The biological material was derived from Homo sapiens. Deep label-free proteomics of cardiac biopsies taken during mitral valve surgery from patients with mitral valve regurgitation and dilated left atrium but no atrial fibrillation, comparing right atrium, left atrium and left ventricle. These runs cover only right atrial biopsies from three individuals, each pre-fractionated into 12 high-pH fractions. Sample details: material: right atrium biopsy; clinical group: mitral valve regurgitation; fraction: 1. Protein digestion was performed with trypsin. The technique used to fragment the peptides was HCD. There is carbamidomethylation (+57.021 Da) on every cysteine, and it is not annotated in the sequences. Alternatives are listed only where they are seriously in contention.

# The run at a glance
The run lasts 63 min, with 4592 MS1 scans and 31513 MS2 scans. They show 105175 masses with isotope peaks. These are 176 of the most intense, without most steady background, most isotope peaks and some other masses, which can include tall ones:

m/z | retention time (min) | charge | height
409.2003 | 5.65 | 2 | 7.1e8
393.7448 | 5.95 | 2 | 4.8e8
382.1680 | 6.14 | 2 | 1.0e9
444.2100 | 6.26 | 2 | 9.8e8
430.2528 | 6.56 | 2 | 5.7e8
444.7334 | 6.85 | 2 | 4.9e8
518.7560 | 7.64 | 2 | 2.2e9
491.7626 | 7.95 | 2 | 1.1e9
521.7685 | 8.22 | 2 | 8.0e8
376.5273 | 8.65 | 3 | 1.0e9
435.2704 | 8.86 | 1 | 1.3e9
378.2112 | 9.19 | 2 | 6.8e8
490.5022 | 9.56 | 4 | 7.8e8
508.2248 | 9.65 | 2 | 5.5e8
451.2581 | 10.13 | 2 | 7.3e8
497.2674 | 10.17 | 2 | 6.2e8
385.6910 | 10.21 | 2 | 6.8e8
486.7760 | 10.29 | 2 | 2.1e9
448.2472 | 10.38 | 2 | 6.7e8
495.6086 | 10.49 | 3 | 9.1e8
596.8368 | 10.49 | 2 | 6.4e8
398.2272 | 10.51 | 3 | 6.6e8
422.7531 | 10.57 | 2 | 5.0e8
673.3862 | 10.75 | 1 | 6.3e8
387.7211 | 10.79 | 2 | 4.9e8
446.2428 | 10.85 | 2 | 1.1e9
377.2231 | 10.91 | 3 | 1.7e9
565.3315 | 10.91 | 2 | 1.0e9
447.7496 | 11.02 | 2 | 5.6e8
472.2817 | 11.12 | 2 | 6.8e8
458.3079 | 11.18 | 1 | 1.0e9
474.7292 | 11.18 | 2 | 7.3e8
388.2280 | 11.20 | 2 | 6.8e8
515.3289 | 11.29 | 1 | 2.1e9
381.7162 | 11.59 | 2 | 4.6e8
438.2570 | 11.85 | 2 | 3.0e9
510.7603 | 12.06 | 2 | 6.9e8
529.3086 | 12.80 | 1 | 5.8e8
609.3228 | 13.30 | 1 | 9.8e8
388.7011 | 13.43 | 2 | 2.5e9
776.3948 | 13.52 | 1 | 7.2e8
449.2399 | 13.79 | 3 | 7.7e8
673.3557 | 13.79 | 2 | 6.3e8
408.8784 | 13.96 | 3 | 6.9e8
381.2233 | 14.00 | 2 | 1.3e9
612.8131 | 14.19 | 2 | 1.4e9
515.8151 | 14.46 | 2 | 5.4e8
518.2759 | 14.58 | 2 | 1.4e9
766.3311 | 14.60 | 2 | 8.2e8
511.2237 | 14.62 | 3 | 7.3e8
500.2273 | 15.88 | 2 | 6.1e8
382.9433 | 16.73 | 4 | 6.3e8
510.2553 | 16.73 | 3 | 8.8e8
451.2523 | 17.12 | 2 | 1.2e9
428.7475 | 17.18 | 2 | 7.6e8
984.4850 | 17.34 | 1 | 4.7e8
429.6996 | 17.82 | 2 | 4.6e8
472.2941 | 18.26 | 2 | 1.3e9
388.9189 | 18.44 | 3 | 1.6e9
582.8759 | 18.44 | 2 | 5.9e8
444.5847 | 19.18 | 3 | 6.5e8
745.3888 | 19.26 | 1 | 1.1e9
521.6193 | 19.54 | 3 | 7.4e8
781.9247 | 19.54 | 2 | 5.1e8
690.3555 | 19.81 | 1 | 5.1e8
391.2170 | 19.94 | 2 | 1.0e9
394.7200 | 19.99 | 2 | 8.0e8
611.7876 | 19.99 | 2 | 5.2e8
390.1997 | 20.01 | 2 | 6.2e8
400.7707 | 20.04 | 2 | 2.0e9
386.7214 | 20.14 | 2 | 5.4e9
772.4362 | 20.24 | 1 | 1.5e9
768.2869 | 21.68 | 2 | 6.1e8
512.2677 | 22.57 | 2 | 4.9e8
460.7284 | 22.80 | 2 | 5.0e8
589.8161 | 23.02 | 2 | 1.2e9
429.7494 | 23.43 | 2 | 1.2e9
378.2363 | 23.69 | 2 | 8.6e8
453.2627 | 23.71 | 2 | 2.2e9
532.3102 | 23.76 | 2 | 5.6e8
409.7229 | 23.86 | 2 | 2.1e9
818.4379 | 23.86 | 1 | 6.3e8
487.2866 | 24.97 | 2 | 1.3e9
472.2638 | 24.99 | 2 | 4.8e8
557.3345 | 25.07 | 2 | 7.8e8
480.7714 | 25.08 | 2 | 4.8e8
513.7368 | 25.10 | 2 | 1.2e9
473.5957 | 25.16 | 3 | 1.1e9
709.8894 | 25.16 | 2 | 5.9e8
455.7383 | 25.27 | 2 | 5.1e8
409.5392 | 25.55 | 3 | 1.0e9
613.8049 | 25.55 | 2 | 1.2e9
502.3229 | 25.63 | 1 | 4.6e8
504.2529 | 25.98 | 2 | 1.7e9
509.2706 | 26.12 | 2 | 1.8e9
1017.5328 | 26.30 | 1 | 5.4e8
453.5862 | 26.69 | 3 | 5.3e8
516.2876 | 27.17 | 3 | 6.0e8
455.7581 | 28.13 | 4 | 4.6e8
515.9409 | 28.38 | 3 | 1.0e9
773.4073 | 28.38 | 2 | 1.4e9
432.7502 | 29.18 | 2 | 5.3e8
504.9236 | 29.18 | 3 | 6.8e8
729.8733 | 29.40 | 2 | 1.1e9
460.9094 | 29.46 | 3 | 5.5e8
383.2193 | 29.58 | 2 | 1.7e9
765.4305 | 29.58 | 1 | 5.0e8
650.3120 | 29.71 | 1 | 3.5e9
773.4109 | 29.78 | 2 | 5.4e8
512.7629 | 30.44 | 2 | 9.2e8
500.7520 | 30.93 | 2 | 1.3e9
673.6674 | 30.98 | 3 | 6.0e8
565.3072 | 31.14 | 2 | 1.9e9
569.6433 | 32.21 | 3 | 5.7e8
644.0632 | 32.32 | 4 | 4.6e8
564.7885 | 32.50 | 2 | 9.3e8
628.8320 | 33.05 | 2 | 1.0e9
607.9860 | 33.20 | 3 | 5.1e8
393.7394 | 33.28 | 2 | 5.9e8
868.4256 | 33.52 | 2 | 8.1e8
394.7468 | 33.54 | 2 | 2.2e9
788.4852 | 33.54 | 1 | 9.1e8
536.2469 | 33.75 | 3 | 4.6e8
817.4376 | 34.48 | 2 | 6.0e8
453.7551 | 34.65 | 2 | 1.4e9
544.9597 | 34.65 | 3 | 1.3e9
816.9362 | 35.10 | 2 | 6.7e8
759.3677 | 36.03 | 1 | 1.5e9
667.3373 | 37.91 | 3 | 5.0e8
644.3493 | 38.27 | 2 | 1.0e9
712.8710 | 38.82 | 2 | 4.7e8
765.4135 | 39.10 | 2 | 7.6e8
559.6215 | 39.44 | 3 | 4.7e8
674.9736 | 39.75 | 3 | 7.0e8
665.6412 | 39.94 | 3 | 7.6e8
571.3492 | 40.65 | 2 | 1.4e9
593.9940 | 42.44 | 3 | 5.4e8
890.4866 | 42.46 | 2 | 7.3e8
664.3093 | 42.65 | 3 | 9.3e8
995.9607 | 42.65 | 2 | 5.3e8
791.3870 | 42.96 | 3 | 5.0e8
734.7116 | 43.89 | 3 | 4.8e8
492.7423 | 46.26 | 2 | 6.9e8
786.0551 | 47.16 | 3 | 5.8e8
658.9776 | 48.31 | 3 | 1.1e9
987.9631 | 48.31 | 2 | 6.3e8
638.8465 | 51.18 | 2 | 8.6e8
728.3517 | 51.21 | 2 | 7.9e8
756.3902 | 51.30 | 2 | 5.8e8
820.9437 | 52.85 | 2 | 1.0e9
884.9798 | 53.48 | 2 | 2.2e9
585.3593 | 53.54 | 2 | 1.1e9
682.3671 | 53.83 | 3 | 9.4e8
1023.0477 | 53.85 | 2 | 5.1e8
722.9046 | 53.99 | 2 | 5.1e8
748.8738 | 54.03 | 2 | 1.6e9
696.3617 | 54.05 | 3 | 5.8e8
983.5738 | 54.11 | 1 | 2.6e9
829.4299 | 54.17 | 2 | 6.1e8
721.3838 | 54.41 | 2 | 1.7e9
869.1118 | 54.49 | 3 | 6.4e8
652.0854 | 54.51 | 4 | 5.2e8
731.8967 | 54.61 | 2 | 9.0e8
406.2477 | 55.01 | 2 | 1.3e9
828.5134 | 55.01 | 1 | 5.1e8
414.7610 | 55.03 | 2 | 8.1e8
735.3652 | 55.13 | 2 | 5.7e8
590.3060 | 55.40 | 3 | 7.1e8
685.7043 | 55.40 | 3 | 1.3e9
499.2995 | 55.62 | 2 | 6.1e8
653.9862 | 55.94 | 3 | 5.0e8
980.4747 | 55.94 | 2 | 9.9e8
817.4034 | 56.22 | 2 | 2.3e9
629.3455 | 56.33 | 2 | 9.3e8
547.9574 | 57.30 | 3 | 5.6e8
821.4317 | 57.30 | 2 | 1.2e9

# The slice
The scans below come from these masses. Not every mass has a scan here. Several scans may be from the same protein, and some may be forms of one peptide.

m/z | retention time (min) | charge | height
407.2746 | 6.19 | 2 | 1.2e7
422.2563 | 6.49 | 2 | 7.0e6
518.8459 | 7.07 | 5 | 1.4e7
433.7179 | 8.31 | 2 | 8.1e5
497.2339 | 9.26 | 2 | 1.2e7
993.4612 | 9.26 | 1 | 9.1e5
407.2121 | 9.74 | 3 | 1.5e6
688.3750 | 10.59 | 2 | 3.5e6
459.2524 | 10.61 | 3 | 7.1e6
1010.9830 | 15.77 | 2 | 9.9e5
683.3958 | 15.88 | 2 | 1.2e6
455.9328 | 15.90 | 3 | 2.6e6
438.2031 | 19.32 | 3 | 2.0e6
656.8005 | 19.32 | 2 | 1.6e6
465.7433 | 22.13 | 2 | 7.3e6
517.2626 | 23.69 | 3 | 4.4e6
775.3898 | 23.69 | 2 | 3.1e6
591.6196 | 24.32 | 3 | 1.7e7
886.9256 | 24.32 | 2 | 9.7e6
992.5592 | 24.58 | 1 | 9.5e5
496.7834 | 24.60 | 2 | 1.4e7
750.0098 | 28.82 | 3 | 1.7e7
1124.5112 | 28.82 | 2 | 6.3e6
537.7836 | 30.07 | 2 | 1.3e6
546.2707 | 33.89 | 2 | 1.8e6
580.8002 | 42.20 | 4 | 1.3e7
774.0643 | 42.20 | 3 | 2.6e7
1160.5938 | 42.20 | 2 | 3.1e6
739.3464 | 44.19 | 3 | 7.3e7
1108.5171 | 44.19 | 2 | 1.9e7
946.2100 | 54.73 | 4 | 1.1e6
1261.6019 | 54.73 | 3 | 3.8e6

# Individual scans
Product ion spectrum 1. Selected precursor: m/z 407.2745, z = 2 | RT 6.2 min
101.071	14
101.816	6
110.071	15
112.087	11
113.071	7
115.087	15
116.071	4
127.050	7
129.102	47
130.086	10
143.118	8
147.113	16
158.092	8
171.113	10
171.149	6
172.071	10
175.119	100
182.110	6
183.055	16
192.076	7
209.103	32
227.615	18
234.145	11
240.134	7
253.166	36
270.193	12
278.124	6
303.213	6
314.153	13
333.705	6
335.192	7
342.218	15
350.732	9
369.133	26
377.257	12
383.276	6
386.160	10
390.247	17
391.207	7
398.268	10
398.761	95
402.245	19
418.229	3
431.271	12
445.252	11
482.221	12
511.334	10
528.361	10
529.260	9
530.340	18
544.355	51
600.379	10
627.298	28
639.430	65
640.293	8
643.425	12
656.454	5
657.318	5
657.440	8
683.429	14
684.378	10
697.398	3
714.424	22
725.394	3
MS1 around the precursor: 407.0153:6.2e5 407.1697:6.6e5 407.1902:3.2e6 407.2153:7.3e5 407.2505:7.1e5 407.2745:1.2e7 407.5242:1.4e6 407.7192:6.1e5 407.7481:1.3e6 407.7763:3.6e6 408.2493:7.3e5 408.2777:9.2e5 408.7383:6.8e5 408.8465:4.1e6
Peptide candidates: {"LRLGAKR": "high"}
Peak assignments: 175.119 y1, 303.213 y2, 431.271 y4, 544.355 y5, 350.732 y6(2+), 270.193 b2, 383.276 b3, 511.334 b5, 639.430 b6, 158.092 y1-NH3, 683.429 y6-NH3, 342.218 y6-NH3(2+), 253.166 b2-NH3, 398.268 prec-H2O(2+), 398.761 prec-NH3(2+), 143.118 internal-LG-CO, 171.113 internal-LG, 112.087 immonium R-NH3

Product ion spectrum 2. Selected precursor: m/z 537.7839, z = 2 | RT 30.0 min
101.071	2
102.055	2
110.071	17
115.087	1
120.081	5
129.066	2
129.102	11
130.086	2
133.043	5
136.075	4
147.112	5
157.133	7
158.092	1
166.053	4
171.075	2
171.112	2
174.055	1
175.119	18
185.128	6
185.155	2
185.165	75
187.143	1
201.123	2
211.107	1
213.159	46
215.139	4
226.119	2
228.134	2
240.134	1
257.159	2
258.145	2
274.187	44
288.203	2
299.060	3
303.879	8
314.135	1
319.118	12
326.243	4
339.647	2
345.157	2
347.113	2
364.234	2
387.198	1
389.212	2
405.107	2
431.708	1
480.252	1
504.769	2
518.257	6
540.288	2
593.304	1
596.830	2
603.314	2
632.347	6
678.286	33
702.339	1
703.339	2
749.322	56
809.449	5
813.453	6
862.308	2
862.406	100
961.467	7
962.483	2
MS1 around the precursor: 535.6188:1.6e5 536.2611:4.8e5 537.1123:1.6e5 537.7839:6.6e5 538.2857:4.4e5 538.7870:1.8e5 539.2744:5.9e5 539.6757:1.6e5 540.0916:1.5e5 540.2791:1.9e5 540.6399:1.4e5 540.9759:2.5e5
Peptide candidates: {"LVLACEDVR": "very high"}
Peak assignments: 175.119 y1, 274.187 y2, 389.212 y3, 518.257 y4, 678.286 y5, 339.647 y5(2+), 749.322 y6, 862.406 y7, 431.708 y7(2+), 961.467 y8, 213.159 b2, 326.243 b3, 158.092 y1-NH3, 257.159 y2-NH3, 185.165 a2, 157.133 internal-LA-CO, 185.128 internal-LA, 345.157 internal-LAC, 405.107 internal-CED, 102.055 immonium E, 133.043 immonium C(cam)

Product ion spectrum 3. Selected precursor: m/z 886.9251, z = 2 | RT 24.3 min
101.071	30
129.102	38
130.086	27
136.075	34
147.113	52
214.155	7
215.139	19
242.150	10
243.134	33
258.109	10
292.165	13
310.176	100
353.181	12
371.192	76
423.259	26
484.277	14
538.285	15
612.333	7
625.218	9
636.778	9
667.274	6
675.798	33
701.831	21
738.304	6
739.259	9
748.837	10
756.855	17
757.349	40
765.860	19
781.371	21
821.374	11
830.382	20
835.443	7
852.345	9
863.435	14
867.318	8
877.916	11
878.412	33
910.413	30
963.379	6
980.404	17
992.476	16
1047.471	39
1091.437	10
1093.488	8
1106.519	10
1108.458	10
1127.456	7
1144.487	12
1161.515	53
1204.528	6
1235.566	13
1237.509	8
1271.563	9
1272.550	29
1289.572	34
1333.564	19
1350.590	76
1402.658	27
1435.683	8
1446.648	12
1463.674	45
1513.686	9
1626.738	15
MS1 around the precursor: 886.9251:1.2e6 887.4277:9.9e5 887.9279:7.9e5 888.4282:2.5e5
Peptide candidates: {"IEQLQNHENEDIYK": "very high"}
Peak assignments: 147.113 y1, 310.176 y2, 423.259 y3, 538.285 y4, 781.371 y6, 910.413 y7, 1047.471 y8, 1161.515 y9, 1289.572 y10, 1402.658 y11, 701.831 y11(2+), 765.860 y12(2+), 830.382 y13(2+), 243.134 b2, 371.192 b3, 484.277 b4, 612.333 b5, 863.435 b7, 992.476 b8, 1106.519 b9, 1235.566 b10, 1350.590 b11, 675.798 b11(2+), 1463.674 b12, 1626.738 b13, 129.102 y1-H2O, 130.086 y1-NH3, 292.165 y2-H2O, 1144.487 y9-NH3, 1271.563 y10-H2O, 1272.550 y10-NH3, 636.778 y10-NH3(2+), 1513.686 y12-NH3, 756.855 y12-H2O(2+), 757.349 y12-NH3(2+), 821.374 y13-H2O(2+), 353.181 b3-H2O, 1333.564 b11-NH3, 1446.648 b12-NH3, 215.139 a2, 835.443 a7, 1435.683 a12, 877.916 prec-H2O(2+), 878.412 prec-NH3(2+), 214.155 internal-QL-CO, 242.150 internal-QL, 258.109 internal-EQ, 101.071 immonium Q, 136.075 immonium Y

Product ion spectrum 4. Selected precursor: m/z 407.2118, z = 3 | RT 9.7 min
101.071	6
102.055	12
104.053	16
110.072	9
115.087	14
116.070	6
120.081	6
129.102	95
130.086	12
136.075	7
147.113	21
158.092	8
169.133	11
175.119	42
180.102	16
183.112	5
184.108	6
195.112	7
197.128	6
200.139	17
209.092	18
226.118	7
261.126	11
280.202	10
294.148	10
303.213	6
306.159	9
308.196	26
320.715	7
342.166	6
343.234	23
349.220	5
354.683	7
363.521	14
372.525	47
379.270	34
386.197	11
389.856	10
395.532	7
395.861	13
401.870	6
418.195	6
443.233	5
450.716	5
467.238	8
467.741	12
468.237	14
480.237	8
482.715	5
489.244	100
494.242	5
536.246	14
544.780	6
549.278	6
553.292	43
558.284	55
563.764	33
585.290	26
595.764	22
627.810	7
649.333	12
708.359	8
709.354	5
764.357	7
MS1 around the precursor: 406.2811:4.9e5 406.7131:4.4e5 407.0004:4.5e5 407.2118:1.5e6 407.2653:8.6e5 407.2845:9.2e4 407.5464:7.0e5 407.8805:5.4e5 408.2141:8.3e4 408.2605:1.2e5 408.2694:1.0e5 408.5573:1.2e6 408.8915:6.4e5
Peptide candidates: {"NKGRDLETMR": "very high"}
Peak assignments: 175.119 y1, 306.159 y2, 536.246 y4, 649.333 y5, 764.357 y6, 489.244 y8(2+), 553.292 y9(2+), 158.092 y1-NH3, 480.237 y8-H2O(2+), 544.780 y9-NH3(2+), 226.118 b2-NH3, 102.055 immonium E, 104.053 immonium M

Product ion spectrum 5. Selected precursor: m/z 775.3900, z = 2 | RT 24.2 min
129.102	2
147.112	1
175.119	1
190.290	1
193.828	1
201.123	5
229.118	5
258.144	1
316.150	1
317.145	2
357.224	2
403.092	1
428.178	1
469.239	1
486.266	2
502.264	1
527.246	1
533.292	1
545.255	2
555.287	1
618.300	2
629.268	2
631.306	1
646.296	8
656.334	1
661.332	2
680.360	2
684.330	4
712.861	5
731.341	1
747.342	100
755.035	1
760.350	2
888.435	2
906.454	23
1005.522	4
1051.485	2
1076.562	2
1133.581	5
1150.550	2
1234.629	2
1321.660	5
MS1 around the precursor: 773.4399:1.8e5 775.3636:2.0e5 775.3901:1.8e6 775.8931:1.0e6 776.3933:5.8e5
Peptide candidates: {"VESTGAVPEFKEEK": "very high"}
Peak assignments: 147.112 y1, 533.292 y4, 680.360 y5, 906.454 y7, 1005.522 y8, 1076.562 y9, 1133.581 y10, 1234.629 y11, 1321.660 y12, 661.332 y12(2+), 229.118 b2, 316.150 b3, 545.255 b6, 129.102 y1-H2O, 258.144 y2-H2O, 527.246 b6-H2O, 201.123 a2, 317.145 internal-STGA, 502.264 internal-PEFK, 631.306 internal-PEFKE, 760.350 internal-PEFKEE

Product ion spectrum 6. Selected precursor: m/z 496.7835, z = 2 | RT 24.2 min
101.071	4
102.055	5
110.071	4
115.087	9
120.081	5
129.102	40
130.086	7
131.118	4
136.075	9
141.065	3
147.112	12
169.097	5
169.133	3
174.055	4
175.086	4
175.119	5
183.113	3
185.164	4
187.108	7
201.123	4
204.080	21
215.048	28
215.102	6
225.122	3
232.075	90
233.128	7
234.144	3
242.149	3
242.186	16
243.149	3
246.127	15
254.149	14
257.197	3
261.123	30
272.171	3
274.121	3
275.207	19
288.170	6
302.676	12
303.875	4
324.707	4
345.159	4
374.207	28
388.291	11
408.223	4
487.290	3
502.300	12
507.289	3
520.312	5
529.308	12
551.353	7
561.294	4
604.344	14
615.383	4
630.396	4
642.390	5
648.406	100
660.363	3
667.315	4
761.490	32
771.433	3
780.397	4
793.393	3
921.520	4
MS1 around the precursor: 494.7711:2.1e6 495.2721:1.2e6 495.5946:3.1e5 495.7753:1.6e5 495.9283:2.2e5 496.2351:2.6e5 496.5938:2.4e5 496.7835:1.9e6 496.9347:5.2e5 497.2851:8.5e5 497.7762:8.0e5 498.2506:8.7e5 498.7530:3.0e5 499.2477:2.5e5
Peptide candidates: {"ACIPYLKK": "very high"}
Peak assignments: 147.112 y1, 275.207 y2, 388.291 y3, 551.353 y4, 648.406 y5, 324.707 y5(2+), 761.490 y6, 921.520 y7, 232.075 b2, 345.159 b3, 129.102 y1-H2O, 130.086 y1-NH3, 257.197 y2-H2O, 204.080 a2, 233.128 internal-PY-CO, 242.186 internal-LK, 246.127 internal-CI-CO, 261.123 internal-PY, 274.121 internal-CI, 374.207 internal-IPY, 487.290 internal-IPYL, 502.300 internal-PYLK, 136.075 immonium Y

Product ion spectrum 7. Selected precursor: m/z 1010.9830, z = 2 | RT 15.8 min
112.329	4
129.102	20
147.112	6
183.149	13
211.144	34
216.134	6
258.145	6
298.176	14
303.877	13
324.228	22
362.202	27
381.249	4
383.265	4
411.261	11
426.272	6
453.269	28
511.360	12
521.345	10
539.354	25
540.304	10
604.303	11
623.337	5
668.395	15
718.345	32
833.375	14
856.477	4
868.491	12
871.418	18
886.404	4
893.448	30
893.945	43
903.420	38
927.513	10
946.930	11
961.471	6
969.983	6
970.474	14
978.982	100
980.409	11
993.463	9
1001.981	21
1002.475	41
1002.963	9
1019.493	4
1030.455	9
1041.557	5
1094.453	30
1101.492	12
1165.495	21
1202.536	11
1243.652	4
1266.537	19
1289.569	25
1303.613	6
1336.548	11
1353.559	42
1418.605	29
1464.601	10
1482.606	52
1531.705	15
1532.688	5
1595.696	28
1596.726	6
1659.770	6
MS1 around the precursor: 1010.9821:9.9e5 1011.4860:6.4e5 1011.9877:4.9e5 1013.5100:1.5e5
Peptide candidates: {"KSPLIESTANM(ox)DNNQSQK": "very high"}
Peak assignments: 147.112 y1, 362.202 y3, 604.303 y5, 718.345 y6, 833.375 y7, 980.409 y8, 1094.453 y9, 1165.495 y10, 1266.537 y11, 1353.559 y12, 1482.606 y13, 1595.696 y14, 903.420 y16(2+), 946.930 y17(2+), 216.134 b2, 426.272 b4, 539.354 b5, 668.395 b6, 856.477 b8, 927.513 b9, 1041.557 b10, 1303.613 b12, 1531.705 b14, 1659.770 b15, 129.102 y1-H2O, 258.145 y2-NH3, 1030.455 y9-CH4SO, 1101.492 y10-CH4SO, 1202.536 y11-CH4SO, 1289.569 y12-CH4SO, 1336.548 y12-NH3, 1418.605 y13-CH4SO, 1464.601 y13-H2O, 871.418 y16-CH4SO(2+), 521.345 b5-H2O, 511.360 a5, 978.982 prec-CH4SO(2+), 1001.981 prec-H2O(2+), 1002.475 prec-NH3(2+), 183.149 internal-PL-CO, 211.144 internal-PL, 298.176 internal-SPL, 324.228 internal-PLI, 411.261 internal-SPLI, 453.269 internal-PLIE, 540.304 internal-PLIES

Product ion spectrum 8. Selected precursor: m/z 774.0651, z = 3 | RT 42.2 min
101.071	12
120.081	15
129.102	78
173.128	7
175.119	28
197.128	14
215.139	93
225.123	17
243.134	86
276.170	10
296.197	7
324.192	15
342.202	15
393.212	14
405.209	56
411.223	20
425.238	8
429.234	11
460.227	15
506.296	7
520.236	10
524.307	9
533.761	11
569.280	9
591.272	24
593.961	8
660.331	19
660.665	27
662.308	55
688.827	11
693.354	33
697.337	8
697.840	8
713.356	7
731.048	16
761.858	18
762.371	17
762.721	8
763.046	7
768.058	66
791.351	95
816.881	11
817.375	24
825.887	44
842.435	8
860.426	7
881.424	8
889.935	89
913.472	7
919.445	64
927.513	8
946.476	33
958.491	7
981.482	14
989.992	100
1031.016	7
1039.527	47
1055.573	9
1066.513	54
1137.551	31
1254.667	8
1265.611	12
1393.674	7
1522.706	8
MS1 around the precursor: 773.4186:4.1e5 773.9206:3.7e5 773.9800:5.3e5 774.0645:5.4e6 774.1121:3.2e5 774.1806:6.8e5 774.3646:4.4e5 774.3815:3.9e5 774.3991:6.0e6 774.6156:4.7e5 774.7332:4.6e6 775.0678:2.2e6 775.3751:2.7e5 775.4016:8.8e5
Peptide candidates: {"ELVSLKQEQQAFKEAADTER": "very high"}
Peak assignments: 175.119 y1, 405.209 y3, 520.236 y4, 591.272 y5, 662.308 y6, 791.351 y7, 919.445 y8, 460.227 y8(2+), 1066.513 y9, 533.761 y9(2+), 1137.551 y10, 569.280 y10(2+), 1265.611 y11, 1393.674 y12, 697.337 y12(2+), 1522.706 y13, 761.858 y13(2+), 825.887 y14(2+), 889.935 y15(2+), 946.476 y16(2+), 989.992 y17(2+), 660.331 y17(3+), 1039.527 y18(2+), 693.354 y18(3+), 731.048 y19(3+), 243.134 b2, 342.202 b3, 429.234 b4, 927.513 b8, 1055.573 b9, 1254.667 b11, 958.491 b17(2+), 688.827 y12-NH3(2+), 816.881 y14-H2O(2+), 817.375 y14-NH3(2+), 881.424 y15-NH3(2+), 981.482 y17-NH3(2+), 1031.016 y18-NH3(2+), 225.123 b2-H2O, 324.192 b3-H2O, 411.223 b4-H2O, 524.307 b5-H2O, 215.139 a2, 768.058 prec-H2O(3+), 276.170 internal-FK, 101.071 immonium Q, 120.081 immonium F, 660.665 y17(3+) 13C, 697.840 y12(2+) 13C

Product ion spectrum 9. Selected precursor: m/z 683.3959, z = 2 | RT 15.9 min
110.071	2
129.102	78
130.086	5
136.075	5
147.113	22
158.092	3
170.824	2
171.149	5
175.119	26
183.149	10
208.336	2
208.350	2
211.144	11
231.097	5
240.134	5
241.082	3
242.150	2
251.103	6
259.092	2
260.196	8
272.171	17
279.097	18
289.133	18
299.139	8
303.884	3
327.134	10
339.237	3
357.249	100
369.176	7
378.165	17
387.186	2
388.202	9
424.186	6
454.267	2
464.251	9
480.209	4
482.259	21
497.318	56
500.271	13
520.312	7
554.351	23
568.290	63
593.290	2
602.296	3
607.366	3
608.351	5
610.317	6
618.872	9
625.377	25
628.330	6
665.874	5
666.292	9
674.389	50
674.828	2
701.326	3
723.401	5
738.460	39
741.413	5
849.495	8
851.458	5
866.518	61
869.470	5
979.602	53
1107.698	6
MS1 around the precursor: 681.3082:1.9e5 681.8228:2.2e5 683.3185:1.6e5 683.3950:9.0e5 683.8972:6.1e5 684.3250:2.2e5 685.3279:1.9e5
Peptide candidates: {"EEKLQLQPKPR": "very high"}
Peak assignments: 175.119 y1, 272.171 y2, 497.318 y4, 625.377 y5, 738.460 y6, 866.518 y7, 979.602 y8, 1107.698 y9, 554.351 y9(2+), 618.872 y10(2+), 259.092 b2, 387.186 b3, 500.271 b4, 628.330 b5, 741.413 b6, 869.470 b7, 158.092 y1-NH3, 608.351 y5-NH3, 849.495 y7-NH3, 241.082 b2-H2O, 369.176 b3-H2O, 482.259 b4-H2O, 610.317 b5-H2O, 723.401 b6-H2O, 851.458 b7-H2O, 231.097 a2, 674.389 prec-H2O(2+), 242.150 internal-LQ

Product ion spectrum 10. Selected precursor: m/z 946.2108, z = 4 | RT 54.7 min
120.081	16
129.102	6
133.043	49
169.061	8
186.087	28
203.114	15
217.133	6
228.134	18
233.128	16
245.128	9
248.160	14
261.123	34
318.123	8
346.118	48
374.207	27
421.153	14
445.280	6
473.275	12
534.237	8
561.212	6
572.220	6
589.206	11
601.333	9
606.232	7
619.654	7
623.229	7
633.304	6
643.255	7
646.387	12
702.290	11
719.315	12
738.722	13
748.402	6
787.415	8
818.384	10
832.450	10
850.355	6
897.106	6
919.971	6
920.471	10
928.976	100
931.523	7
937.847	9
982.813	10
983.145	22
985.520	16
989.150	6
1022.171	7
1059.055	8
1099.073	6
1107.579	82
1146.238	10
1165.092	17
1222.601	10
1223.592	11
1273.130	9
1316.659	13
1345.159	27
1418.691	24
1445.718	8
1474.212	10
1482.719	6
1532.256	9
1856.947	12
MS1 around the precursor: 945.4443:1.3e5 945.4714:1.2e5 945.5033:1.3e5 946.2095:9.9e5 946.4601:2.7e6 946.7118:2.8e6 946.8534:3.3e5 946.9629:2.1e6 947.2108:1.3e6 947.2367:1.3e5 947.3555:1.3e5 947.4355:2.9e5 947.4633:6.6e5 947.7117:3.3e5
Peptide candidates: {"ANCPYIVQFGSTDDPFLPWKEQQEVADRLETK": "very high"}
Peak assignments: 248.160 y2, 646.387 y5, 832.450 y7, 931.523 y8, 1445.718 y12, 787.415 y13(2+), 1856.947 y15, 928.976 y15(2+), 619.654 y15(3+), 985.520 y16(2+), 1059.055 y17(2+), 1107.579 y18(2+), 738.722 y18(3+), 1165.092 y19(2+), 1222.601 y20(2+), 1273.130 y21(2+), 1345.159 y23(2+), 897.106 y23(3+), 1418.691 y24(2+), 1482.719 y25(2+), 1532.256 y26(2+), 1146.238 y29(3+), 186.087 b2, 346.118 b3, 606.232 b5, 719.315 b6, 818.384 b7, 129.102 y1-H2O, 919.971 y15-H2O(2+), 920.471 y15-NH3(2+), 1099.073 y18-NH3(2+), 1474.212 y25-NH3(2+), 169.061 b2-NH3, 589.206 b5-NH3, 702.290 b6-NH3, 318.123 a3, 217.133 internal-PF-CO, 228.134 internal-VQ, 233.128 internal-PY-CO, 245.128 internal-PF, 261.123 internal-PY, 374.207 internal-PYI, 421.153 internal-CPY, 473.275 internal-PYIV, 534.237 internal-CPYI, 601.333 internal-PYIVQ, 748.402 internal-PYIVQF, 120.081 immonium F, 133.043 immonium C(cam)

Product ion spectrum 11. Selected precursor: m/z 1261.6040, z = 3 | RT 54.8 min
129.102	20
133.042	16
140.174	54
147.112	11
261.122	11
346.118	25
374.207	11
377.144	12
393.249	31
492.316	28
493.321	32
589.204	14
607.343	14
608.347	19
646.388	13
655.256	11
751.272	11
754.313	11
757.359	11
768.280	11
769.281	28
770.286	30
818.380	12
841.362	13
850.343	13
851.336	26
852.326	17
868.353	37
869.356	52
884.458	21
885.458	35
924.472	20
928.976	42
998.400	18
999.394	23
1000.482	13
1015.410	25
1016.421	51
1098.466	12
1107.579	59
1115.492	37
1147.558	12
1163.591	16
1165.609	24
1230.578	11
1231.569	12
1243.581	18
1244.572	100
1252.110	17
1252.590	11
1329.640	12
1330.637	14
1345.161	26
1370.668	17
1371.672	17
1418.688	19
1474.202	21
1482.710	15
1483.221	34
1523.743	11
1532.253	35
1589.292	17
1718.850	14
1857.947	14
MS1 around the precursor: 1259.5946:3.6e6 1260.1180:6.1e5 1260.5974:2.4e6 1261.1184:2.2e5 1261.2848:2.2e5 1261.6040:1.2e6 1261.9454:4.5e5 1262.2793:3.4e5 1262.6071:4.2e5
Peptide candidates: {"ANCPYIVQFGSTDDPFLPWKEQQEVADRLETK at M+1": "moderate", "ANCPYIVQ(deam)FGSTDDPFLPWKEQQEVADRLETK": "very low"}
Deamidation and a 13C precursor both add about 1 Da.
Peak assignments, assuming the first: 147.112 y1, 646.388 y5, 928.976 y15(2+), 1107.579 y18(2+), 1345.161 y23(2+), 1418.688 y24(2+), 1482.710 y25(2+), 1532.253 y26(2+), 1718.850 y29(2+), 346.118 b3, 818.380 b7, 129.102 y1-H2O, 1474.202 y25-NH3(2+), 1523.743 y26-NH3(2+), 589.204 b5-NH3, 374.207 internal-PYI, 133.042 immonium C(cam), 1483.221 y25(2+) 13C

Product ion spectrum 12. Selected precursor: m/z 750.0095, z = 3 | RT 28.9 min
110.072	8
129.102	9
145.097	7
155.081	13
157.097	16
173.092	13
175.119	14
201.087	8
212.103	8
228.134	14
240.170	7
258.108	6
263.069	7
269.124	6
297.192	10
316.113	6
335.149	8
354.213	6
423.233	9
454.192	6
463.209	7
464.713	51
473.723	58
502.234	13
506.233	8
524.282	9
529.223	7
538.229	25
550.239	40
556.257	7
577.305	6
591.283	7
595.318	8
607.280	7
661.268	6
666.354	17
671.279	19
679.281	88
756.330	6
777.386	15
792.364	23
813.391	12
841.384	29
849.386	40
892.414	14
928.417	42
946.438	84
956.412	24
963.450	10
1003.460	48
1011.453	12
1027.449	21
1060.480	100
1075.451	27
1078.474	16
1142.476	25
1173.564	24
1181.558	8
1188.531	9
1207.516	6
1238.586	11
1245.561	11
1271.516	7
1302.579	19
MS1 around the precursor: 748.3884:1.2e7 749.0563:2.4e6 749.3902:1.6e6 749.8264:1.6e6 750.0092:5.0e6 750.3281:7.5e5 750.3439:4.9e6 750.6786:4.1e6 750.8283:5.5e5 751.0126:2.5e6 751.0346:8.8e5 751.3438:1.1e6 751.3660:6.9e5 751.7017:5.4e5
Peptide candidates: {"TAIHTAAM(ox)DM(ox)LGGPGIESQCR": "very high"}
Peak assignments: 175.119 y1, 335.149 y2, 463.209 y3, 550.239 y4, 679.281 y5, 792.364 y6, 849.386 y7, 946.438 y8, 473.723 y8(2+), 1003.460 y9, 502.234 y9(2+), 1060.480 y10, 1173.564 y11, 173.092 b2, 423.233 b4, 524.282 b5, 595.318 b6, 666.354 b7, 813.391 b8, 928.417 b9, 464.713 b9(2+), 1075.451 b10, 538.229 b10(2+), 1188.531 b11, 1245.561 b12, 1302.579 b13, 661.268 y5-H2O, 155.081 b2-H2O, 577.305 b6-H2O, 1011.453 b10-CH4SO, 529.223 b10-H2O(2+), 1181.558 b12-CH4SO, 1238.586 b13-CH4SO, 145.097 a2, 212.103 internal-GGP, 228.134 internal-LGG, 263.069 internal-M(ox)D, 269.124 internal-GGPG, 110.072 immonium H

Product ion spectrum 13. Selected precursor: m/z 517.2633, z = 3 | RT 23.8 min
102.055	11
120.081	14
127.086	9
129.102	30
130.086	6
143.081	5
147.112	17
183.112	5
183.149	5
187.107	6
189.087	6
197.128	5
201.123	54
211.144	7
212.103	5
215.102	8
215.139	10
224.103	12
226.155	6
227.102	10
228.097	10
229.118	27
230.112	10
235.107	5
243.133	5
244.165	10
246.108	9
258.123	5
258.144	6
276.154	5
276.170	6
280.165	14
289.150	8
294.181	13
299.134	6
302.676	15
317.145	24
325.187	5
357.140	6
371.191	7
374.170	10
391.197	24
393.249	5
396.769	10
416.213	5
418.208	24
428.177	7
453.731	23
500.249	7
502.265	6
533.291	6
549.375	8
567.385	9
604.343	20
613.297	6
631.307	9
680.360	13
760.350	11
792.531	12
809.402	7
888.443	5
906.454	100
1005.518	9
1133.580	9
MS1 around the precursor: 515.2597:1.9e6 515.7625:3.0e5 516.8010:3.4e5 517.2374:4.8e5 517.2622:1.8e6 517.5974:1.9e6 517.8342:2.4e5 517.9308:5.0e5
Same neutral mass as scan 5, at another charge and at about the same time. Recurring here: that scan's b2, y1, y4, y5, y7, y8 and y10.
Peptide candidates: {"VESTGAVPEFKEEK": "very high"}
Peak assignments: 147.112 y1, 276.154 y2, 533.291 y4, 680.360 y5, 809.402 y6, 906.454 y7, 453.731 y7(2+), 1005.518 y8, 1133.580 y10, 229.118 b2, 129.102 y1-H2O, 130.086 y1-NH3, 258.144 y2-H2O, 888.443 y7-H2O, 201.123 a2, 212.103 internal-TGA-H2O, 228.097 internal-STG-H2O, 230.112 internal-TGA, 246.108 internal-STG, 317.145 internal-STGA, 325.187 internal-GAVP, 374.170 internal-PEF, 502.265 internal-PEFK, 631.307 internal-PEFKE, 760.350 internal-PEFKEE, 102.055 immonium E, 120.081 immonium F

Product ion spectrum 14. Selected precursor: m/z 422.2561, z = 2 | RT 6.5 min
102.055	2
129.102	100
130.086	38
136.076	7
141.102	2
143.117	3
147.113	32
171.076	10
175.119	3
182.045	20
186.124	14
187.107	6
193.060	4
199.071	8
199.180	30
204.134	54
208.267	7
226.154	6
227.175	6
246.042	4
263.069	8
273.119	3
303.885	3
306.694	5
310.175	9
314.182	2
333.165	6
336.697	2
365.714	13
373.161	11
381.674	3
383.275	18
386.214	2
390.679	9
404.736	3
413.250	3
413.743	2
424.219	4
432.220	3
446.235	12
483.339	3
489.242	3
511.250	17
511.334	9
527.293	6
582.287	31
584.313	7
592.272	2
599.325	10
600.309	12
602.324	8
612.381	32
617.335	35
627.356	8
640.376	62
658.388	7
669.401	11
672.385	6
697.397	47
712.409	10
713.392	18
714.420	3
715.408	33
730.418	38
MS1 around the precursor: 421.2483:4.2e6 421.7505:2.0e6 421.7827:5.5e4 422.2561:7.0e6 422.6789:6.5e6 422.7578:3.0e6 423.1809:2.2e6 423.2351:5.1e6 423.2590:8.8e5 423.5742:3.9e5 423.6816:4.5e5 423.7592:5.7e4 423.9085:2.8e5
Peptide candidates: {"LLRQEGK": "very high"}
Peak assignments: 147.113 y1, 204.134 y2, 617.335 y5, 730.418 y6, 365.714 y6(2+), 227.175 b2, 383.275 b3, 511.334 b4, 640.376 b5, 697.397 b6, 129.102 y1-H2O, 130.086 y1-NH3, 186.124 y2-H2O, 187.107 y2-NH3, 599.325 y5-H2O, 600.309 y5-NH3, 712.409 y6-H2O, 713.392 y6-NH3, 199.180 a2, 483.339 a4, 612.381 a5, 669.401 a6, 413.250 prec-H2O(2+), 413.743 prec-NH3(2+), 527.293 internal-LRQE, 102.055 immonium E

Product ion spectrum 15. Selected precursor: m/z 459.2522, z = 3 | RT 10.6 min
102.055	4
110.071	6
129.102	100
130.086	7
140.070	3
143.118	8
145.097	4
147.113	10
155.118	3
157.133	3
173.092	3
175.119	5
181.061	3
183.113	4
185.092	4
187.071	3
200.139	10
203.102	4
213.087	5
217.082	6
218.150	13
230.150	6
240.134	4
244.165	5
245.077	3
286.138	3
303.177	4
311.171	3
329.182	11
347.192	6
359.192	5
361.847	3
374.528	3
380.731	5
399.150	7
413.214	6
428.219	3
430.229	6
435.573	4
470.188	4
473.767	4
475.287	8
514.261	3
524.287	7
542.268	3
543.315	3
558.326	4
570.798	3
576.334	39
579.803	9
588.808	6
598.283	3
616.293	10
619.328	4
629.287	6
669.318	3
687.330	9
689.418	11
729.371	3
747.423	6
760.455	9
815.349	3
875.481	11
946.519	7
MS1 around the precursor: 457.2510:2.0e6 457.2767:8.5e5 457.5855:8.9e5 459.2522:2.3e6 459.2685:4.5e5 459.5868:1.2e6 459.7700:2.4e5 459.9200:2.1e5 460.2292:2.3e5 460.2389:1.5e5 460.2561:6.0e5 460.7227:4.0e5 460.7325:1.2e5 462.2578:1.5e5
Peptide candidates: {"AKETADAITKEAK": "very high"}
Peak assignments: 147.113 y1, 218.150 y2, 347.192 y3, 475.287 y4, 576.334 y5, 689.418 y6, 760.455 y7, 380.731 y7(2+), 875.481 y8, 946.519 y9, 473.767 y9(2+), 524.287 y10(2+), 588.808 y11(2+), 435.573 y12(3+), 200.139 b2, 329.182 b3, 430.229 b4, 616.293 b6, 687.330 b7, 579.803 b11(2+), 129.102 y1-H2O, 130.086 y1-NH3, 558.326 y5-H2O, 183.113 b2-NH3, 311.171 b3-H2O, 598.283 b6-H2O, 669.318 b7-H2O, 570.798 b11-H2O(2+), 145.097 internal-TA-CO, 173.092 internal-TA, 187.071 internal-AD, 230.150 internal-TK, 359.192 internal-KET, 102.055 immonium E

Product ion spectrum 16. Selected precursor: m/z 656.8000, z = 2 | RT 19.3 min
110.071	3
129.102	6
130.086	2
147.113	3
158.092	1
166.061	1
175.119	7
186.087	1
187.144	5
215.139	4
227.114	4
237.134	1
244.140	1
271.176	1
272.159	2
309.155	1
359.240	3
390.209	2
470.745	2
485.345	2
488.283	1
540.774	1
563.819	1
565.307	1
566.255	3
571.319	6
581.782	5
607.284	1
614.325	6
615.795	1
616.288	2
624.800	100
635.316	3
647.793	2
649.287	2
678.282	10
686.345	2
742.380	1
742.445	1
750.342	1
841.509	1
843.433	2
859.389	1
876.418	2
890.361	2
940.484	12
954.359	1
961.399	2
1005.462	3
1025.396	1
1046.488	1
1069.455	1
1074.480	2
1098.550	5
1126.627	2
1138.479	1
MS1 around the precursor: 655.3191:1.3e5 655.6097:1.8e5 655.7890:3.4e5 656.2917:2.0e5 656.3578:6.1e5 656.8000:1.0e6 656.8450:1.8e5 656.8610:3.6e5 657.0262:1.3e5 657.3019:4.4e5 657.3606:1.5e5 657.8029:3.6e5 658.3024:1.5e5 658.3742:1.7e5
Peptide candidates: {"SREW(kyn)DM(ox)EALR": "high"}
Peak assignments: 175.119 y1, 359.240 y3, 488.283 y4, 635.316 y5, 750.342 y6, 1069.455 y8, 244.140 b2, 678.282 b5, 954.359 b7, 1025.396 b8, 1138.479 b9, 158.092 y1-NH3, 271.176 y2-NH3, 571.319 y5-CH4SO, 309.155 y5-H2O(2+), 686.345 y6-CH4SO, 876.418 y7-CH4SO, 1005.462 y8-CH4SO, 227.114 b2-NH3, 890.361 b7-CH4SO, 961.399 b8-CH4SO, 1074.480 b9-CH4SO, 624.800 prec-CH4SO(2+), 647.793 prec-H2O(2+)

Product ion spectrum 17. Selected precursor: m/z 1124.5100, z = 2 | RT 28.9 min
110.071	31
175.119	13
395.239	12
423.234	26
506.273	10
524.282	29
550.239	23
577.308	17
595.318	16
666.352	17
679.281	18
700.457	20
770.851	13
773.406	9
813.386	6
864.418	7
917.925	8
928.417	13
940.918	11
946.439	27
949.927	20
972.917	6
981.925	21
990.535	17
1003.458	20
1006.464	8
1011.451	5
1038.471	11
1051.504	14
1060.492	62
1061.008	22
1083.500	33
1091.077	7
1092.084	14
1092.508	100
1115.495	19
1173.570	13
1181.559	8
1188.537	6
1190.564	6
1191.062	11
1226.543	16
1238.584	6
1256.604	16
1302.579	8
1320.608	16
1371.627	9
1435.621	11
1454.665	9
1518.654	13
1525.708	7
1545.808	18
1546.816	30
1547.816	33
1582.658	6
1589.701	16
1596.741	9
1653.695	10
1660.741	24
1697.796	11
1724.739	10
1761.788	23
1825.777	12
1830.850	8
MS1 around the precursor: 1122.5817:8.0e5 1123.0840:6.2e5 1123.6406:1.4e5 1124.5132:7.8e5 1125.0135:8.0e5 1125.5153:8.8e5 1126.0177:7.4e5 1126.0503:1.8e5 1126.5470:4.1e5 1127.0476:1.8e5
The same neutral mass as scan 12, at another charge and at about the same time. The peaks in common include scan 12's b13, y1, y4, y5, y8, y9, y10 and y11.
Peptide candidates: {"TAIHTAAM(ox)DM(ox)LGGPGIESQCR": "very high"}
Peak assignments: 175.119 y1, 550.239 y4, 679.281 y5, 946.439 y8, 1003.458 y9, 1060.492 y10, 1173.570 y11, 1320.608 y12, 1435.621 y13, 1582.658 y14, 1653.695 y15, 1724.739 y16, 1825.777 y17, 981.925 y18(2+), 1038.471 y19(2+), 423.234 b4, 524.282 b5, 595.318 b6, 666.352 b7, 813.386 b8, 928.417 b9, 1188.537 b11, 1302.579 b13, 1256.604 y12-CH4SO, 1371.627 y13-CH4SO, 1589.701 y15-CH4SO, 1660.741 y16-CH4SO, 1761.788 y17-CH4SO, 949.927 y18-CH4SO(2+), 972.917 y18-H2O(2+), 1006.464 y19-CH4SO(2+), 506.273 b5-H2O, 577.308 b6-H2O, 864.418 b9-CH4SO, 1011.451 b10-CH4SO, 1181.559 b12-CH4SO, 1238.584 b13-CH4SO, 395.239 a4, 1092.508 prec-CH4SO(2+), 1115.495 prec-H2O(2+), 110.071 immonium H

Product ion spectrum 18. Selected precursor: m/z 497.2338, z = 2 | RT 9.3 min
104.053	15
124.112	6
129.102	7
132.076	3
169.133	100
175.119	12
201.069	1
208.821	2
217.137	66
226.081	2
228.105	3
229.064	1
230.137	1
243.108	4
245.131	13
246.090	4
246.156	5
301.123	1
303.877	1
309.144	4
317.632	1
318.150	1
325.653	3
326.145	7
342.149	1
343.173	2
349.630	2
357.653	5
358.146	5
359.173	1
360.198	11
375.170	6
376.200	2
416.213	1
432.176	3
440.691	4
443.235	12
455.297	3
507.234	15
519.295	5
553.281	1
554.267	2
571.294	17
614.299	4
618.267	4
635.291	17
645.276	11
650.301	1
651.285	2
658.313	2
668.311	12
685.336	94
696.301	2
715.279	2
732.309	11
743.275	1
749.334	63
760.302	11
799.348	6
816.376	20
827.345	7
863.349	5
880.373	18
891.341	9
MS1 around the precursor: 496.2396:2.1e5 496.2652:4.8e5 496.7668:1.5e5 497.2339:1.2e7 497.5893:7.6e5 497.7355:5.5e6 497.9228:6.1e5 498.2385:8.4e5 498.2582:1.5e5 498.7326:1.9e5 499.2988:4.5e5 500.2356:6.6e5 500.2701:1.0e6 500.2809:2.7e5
Peptide candidates: {"LMNQM(ox)NAR": "very high"}
Peak assignments: 175.119 y1, 246.156 y2, 360.198 y3, 507.234 y4, 635.291 y5, 318.150 y5(2+), 749.334 y6, 375.170 y6(2+), 880.373 y7, 440.691 y7(2+), 245.131 b2, 359.173 b3, 343.173 y3-NH3, 443.235 y4-CH4SO, 571.294 y5-CH4SO, 618.267 y5-NH3, 685.336 y6-CH4SO, 732.309 y6-NH3, 816.376 y7-CH4SO, 863.349 y7-NH3, 432.176 y7-NH3(2+), 342.149 b3-NH3, 217.137 a2, 243.108 internal-NQ, 246.090 internal-MN, 104.053 immonium M

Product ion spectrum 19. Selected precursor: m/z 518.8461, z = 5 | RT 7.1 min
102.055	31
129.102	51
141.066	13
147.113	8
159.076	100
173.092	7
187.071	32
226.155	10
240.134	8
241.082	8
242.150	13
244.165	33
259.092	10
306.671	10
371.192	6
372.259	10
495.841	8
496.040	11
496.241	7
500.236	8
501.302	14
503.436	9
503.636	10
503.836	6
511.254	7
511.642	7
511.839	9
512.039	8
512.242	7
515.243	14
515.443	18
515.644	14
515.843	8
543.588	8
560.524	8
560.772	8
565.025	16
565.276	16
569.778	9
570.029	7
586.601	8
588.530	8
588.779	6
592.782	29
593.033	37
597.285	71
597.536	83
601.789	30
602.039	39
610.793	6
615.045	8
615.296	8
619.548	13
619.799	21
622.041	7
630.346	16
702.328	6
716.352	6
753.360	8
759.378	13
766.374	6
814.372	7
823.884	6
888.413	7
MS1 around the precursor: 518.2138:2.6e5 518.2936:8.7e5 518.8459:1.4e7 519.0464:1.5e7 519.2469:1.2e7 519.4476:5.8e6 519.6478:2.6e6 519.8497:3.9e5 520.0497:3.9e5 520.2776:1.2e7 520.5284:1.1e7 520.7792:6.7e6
Peptide candidates: {"EKKPEELLSCADCGSSGHPSCLK at M+1": "very low"}
Peak assignments: 147.113 y1, 515.243 y10(2+), 242.150 b4(2+), 306.671 b5(2+), 371.192 b6(2+), 129.102 y1-H2O, 240.134 b2-H2O, 102.055 a1

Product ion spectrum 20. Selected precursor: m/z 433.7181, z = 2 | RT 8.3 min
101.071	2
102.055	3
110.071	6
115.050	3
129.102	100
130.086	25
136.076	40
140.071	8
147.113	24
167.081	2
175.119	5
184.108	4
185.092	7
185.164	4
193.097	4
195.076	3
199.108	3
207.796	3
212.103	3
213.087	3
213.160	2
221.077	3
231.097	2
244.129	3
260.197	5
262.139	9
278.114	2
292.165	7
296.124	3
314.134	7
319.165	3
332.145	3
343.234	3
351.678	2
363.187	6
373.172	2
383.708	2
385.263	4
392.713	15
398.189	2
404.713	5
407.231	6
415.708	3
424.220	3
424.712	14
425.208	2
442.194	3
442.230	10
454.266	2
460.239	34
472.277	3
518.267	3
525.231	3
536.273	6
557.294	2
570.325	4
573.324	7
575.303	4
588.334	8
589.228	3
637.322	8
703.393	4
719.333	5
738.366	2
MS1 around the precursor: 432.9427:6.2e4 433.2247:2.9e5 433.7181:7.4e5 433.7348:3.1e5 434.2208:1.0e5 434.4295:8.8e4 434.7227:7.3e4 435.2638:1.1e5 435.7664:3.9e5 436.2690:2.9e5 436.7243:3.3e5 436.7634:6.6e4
Peptide candidates: {"QTTEM(ox)LK": "very high"}
Peak assignments: 147.113 y1, 260.197 y2, 407.231 y3, 536.273 y4, 637.322 y5, 319.165 y5(2+), 738.366 y6, 129.102 y1-H2O, 130.086 y1-NH3, 343.234 y3-CH4SO, 472.277 y4-CH4SO, 518.267 y4-H2O, 573.324 y5-CH4SO, 212.103 b2-H2O, 213.087 b2-NH3, 314.134 b3-NH3, 442.194 b4-H2O, 589.228 b5-H2O, 101.071 a1, 424.712 prec-H2O(2+), 425.208 prec-NH3(2+), 332.145 internal-TTE, 102.055 immonium E

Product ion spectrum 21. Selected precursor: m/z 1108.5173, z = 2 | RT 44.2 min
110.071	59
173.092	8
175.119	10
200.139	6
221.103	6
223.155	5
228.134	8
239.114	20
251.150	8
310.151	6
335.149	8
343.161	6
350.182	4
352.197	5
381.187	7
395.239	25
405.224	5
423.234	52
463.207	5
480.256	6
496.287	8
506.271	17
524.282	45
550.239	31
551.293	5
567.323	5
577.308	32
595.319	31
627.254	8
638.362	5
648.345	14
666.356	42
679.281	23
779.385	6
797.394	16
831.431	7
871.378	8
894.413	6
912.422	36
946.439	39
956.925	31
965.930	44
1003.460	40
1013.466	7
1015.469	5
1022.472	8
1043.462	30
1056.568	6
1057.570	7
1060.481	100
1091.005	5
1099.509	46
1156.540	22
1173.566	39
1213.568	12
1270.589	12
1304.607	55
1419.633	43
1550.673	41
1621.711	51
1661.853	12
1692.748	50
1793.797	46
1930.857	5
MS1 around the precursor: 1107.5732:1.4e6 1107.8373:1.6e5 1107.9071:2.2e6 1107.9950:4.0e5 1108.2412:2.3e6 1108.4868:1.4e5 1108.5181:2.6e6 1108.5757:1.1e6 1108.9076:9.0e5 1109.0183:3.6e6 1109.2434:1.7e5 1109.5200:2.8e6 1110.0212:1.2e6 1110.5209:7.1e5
Relative to scan 17, this peptide measures about 31.99 Da lighter. Shared peaks include that scan's b7, y1, y4, y5, y8, y9, y10 and y11. Moved by the same mass: scan 17's b11 to 1156.540, b13 to 1270.589, y14 to 1550.673, y15 to 1621.711, y16 to 1692.748.
Peptide candidates: {"TAIHTAAMDMLGGPGIESQCR": "very high"}
Peak assignments: 175.119 y1, 335.149 y2, 463.207 y3, 550.239 y4, 679.281 y5, 946.439 y8, 1003.460 y9, 1060.481 y10, 1173.566 y11, 1304.607 y12, 1419.633 y13, 1550.673 y14, 1621.711 y15, 1692.748 y16, 1793.797 y17, 1930.857 y18, 965.930 y18(2+), 1022.472 y19(2+), 173.092 b2, 423.234 b4, 524.282 b5, 595.319 b6, 666.356 b7, 797.394 b8, 912.422 b9, 1043.462 b10, 1156.540 b11, 1213.568 b12, 1270.589 b13, 956.925 y18-H2O(2+), 1013.466 y19-H2O(2+), 405.224 b4-H2O, 506.271 b5-H2O, 577.308 b6-H2O, 648.345 b7-H2O, 779.385 b8-H2O, 894.413 b9-H2O, 395.239 a4, 496.287 a5, 567.323 a6, 638.362 a7, 1015.469 a10, 1099.509 prec-H2O(2+), 221.103 internal-HT-H2O, 223.155 internal-IH-CO, 228.134 internal-LGG, 239.114 internal-HT, 251.150 internal-IH, 310.151 internal-HTA, 352.197 internal-IHT, 381.187 internal-HTAA, 110.071 immonium H

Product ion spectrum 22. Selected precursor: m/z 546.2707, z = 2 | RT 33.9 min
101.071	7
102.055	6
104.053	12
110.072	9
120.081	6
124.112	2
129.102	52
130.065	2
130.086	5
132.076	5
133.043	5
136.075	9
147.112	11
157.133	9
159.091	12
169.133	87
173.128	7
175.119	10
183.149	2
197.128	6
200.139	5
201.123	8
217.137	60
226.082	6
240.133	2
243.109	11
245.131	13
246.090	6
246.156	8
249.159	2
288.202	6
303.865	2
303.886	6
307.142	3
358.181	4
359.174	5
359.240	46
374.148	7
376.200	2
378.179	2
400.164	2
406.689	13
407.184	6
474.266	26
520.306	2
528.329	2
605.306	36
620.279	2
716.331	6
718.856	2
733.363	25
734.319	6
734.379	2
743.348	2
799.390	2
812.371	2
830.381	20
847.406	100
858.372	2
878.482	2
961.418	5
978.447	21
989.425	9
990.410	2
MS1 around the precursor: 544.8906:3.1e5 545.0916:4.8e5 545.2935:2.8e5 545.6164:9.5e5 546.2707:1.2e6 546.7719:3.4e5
Against scan 18, this peptide measures about 98.07 Da heavier. Shared peaks include that scan's b2 and b3. Moved by the same mass: that scan's y4 to 605.306 (y5 here), y5 to 733.363 (y6 here), y6 to 847.406 (y7 here), y7 to 978.447 (y8 here).
Peptide candidates: {"LMNQMN(deam)ARL": "very high"}
Peak assignments: 288.202 y2, 359.240 y3, 474.266 y4, 605.306 y5, 733.363 y6, 847.406 y7, 978.447 y8, 245.131 b2, 359.174 b3, 716.331 y6-NH3, 830.381 y7-NH3, 961.418 y8-NH3, 217.137 a2, 243.109 internal-NQ, 246.090 internal-MN, 374.148 internal-MNQ, 101.071 immonium Q, 104.053 immonium M

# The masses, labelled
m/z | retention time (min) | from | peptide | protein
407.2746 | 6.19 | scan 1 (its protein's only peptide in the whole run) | LRLGAKR | KAT6B (rests on one peptide)
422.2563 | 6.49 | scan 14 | LLRQEGK | MRPL9
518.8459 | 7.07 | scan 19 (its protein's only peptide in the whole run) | EKKPEELLSCADCGSSGHPSCLK at M+1 (only a guess) | KAT6B, if the peptide is right (rests on one peptide)
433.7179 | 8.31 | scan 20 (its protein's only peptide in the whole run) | QTTEM(ox)LK | RBCK1 (rests on one peptide)
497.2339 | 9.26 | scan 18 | LMNQM(ox)NAR | HSDL2
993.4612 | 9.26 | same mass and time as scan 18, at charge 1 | LMNQM(ox)NAR | HSDL2
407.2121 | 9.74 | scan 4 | NKGRDLETMR | KPNA4
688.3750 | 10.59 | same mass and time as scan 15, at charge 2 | AKETADAITKEAK | REEP5
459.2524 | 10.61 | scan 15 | AKETADAITKEAK | REEP5
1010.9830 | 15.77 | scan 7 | KSPLIESTANM(ox)DNNQSQK | PPP1R12A
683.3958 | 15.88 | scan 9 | EEKLQLQPKPR | HSDL2
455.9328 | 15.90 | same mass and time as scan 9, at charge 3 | EEKLQLQPKPR | HSDL2
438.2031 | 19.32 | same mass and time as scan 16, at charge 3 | SREW(kyn)DM(ox)EALR | CKAP4
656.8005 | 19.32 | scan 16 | SREW(kyn)DM(ox)EALR | CKAP4
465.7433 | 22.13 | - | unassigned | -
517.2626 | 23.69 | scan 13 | VESTGAVPEFKEEK | HSDL2
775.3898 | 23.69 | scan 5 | VESTGAVPEFKEEK | HSDL2
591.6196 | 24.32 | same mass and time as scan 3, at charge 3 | IEQLQNHENEDIYK | KPNA4
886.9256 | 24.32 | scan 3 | IEQLQNHENEDIYK | KPNA4
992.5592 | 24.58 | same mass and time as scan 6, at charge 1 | ACIPYLKK | HSDL2
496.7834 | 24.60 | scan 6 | ACIPYLKK | HSDL2
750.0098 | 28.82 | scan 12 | TAIHTAAM(ox)DM(ox)LGGPGIESQCR | HSDL2
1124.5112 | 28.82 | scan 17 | TAIHTAAM(ox)DM(ox)LGGPGIESQCR | HSDL2
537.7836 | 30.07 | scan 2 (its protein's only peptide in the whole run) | LVLACEDVR | TRIP11 (rests on one peptide)
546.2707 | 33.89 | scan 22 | LMNQMN(deam)ARL | HSDL2
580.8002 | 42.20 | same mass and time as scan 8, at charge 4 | ELVSLKQEQQAFKEAADTER | CKAP4
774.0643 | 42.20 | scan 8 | ELVSLKQEQQAFKEAADTER | CKAP4
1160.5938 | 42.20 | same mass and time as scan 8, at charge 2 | ELVSLKQEQQAFKEAADTER | CKAP4
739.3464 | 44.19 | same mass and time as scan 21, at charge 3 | TAIHTAAMDMLGGPGIESQCR | HSDL2
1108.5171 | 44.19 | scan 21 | TAIHTAAMDMLGGPGIESQCR | HSDL2
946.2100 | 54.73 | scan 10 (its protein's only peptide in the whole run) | ANCPYIVQFGSTDDPFLPWKEQQEVADRLETK | RBBP9 (rests on one peptide)
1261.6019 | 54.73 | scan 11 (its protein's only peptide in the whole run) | ANCPYIVQFGSTDDPFLPWKEQQEVADRLETK at M+1 (uncertain) | RBBP9 (rests on one peptide)

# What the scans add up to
- Scans 3 and 4: 2 peptides of Importin subunit alpha-3 (KPNA4, O00629). These scans cover residues 17-26 and 462-475 of its 521 residues.
- Scans 5, 6, 9, 12, 13, 17, 18, 21 and 22: 6 peptides of Hydroxysteroid dehydrogenase-like protein 2 (HSDL2, Q6YN16). These scans cover residues 135-142, 199-219, 285-306 and 410-418 of its 418 residues.
- Scans 8 and 16: 2 peptides of Cytoskeleton-associated protein 4 (CKAP4, Q07065). These scans cover residues 302-311 and 327-346 of its 602 residues.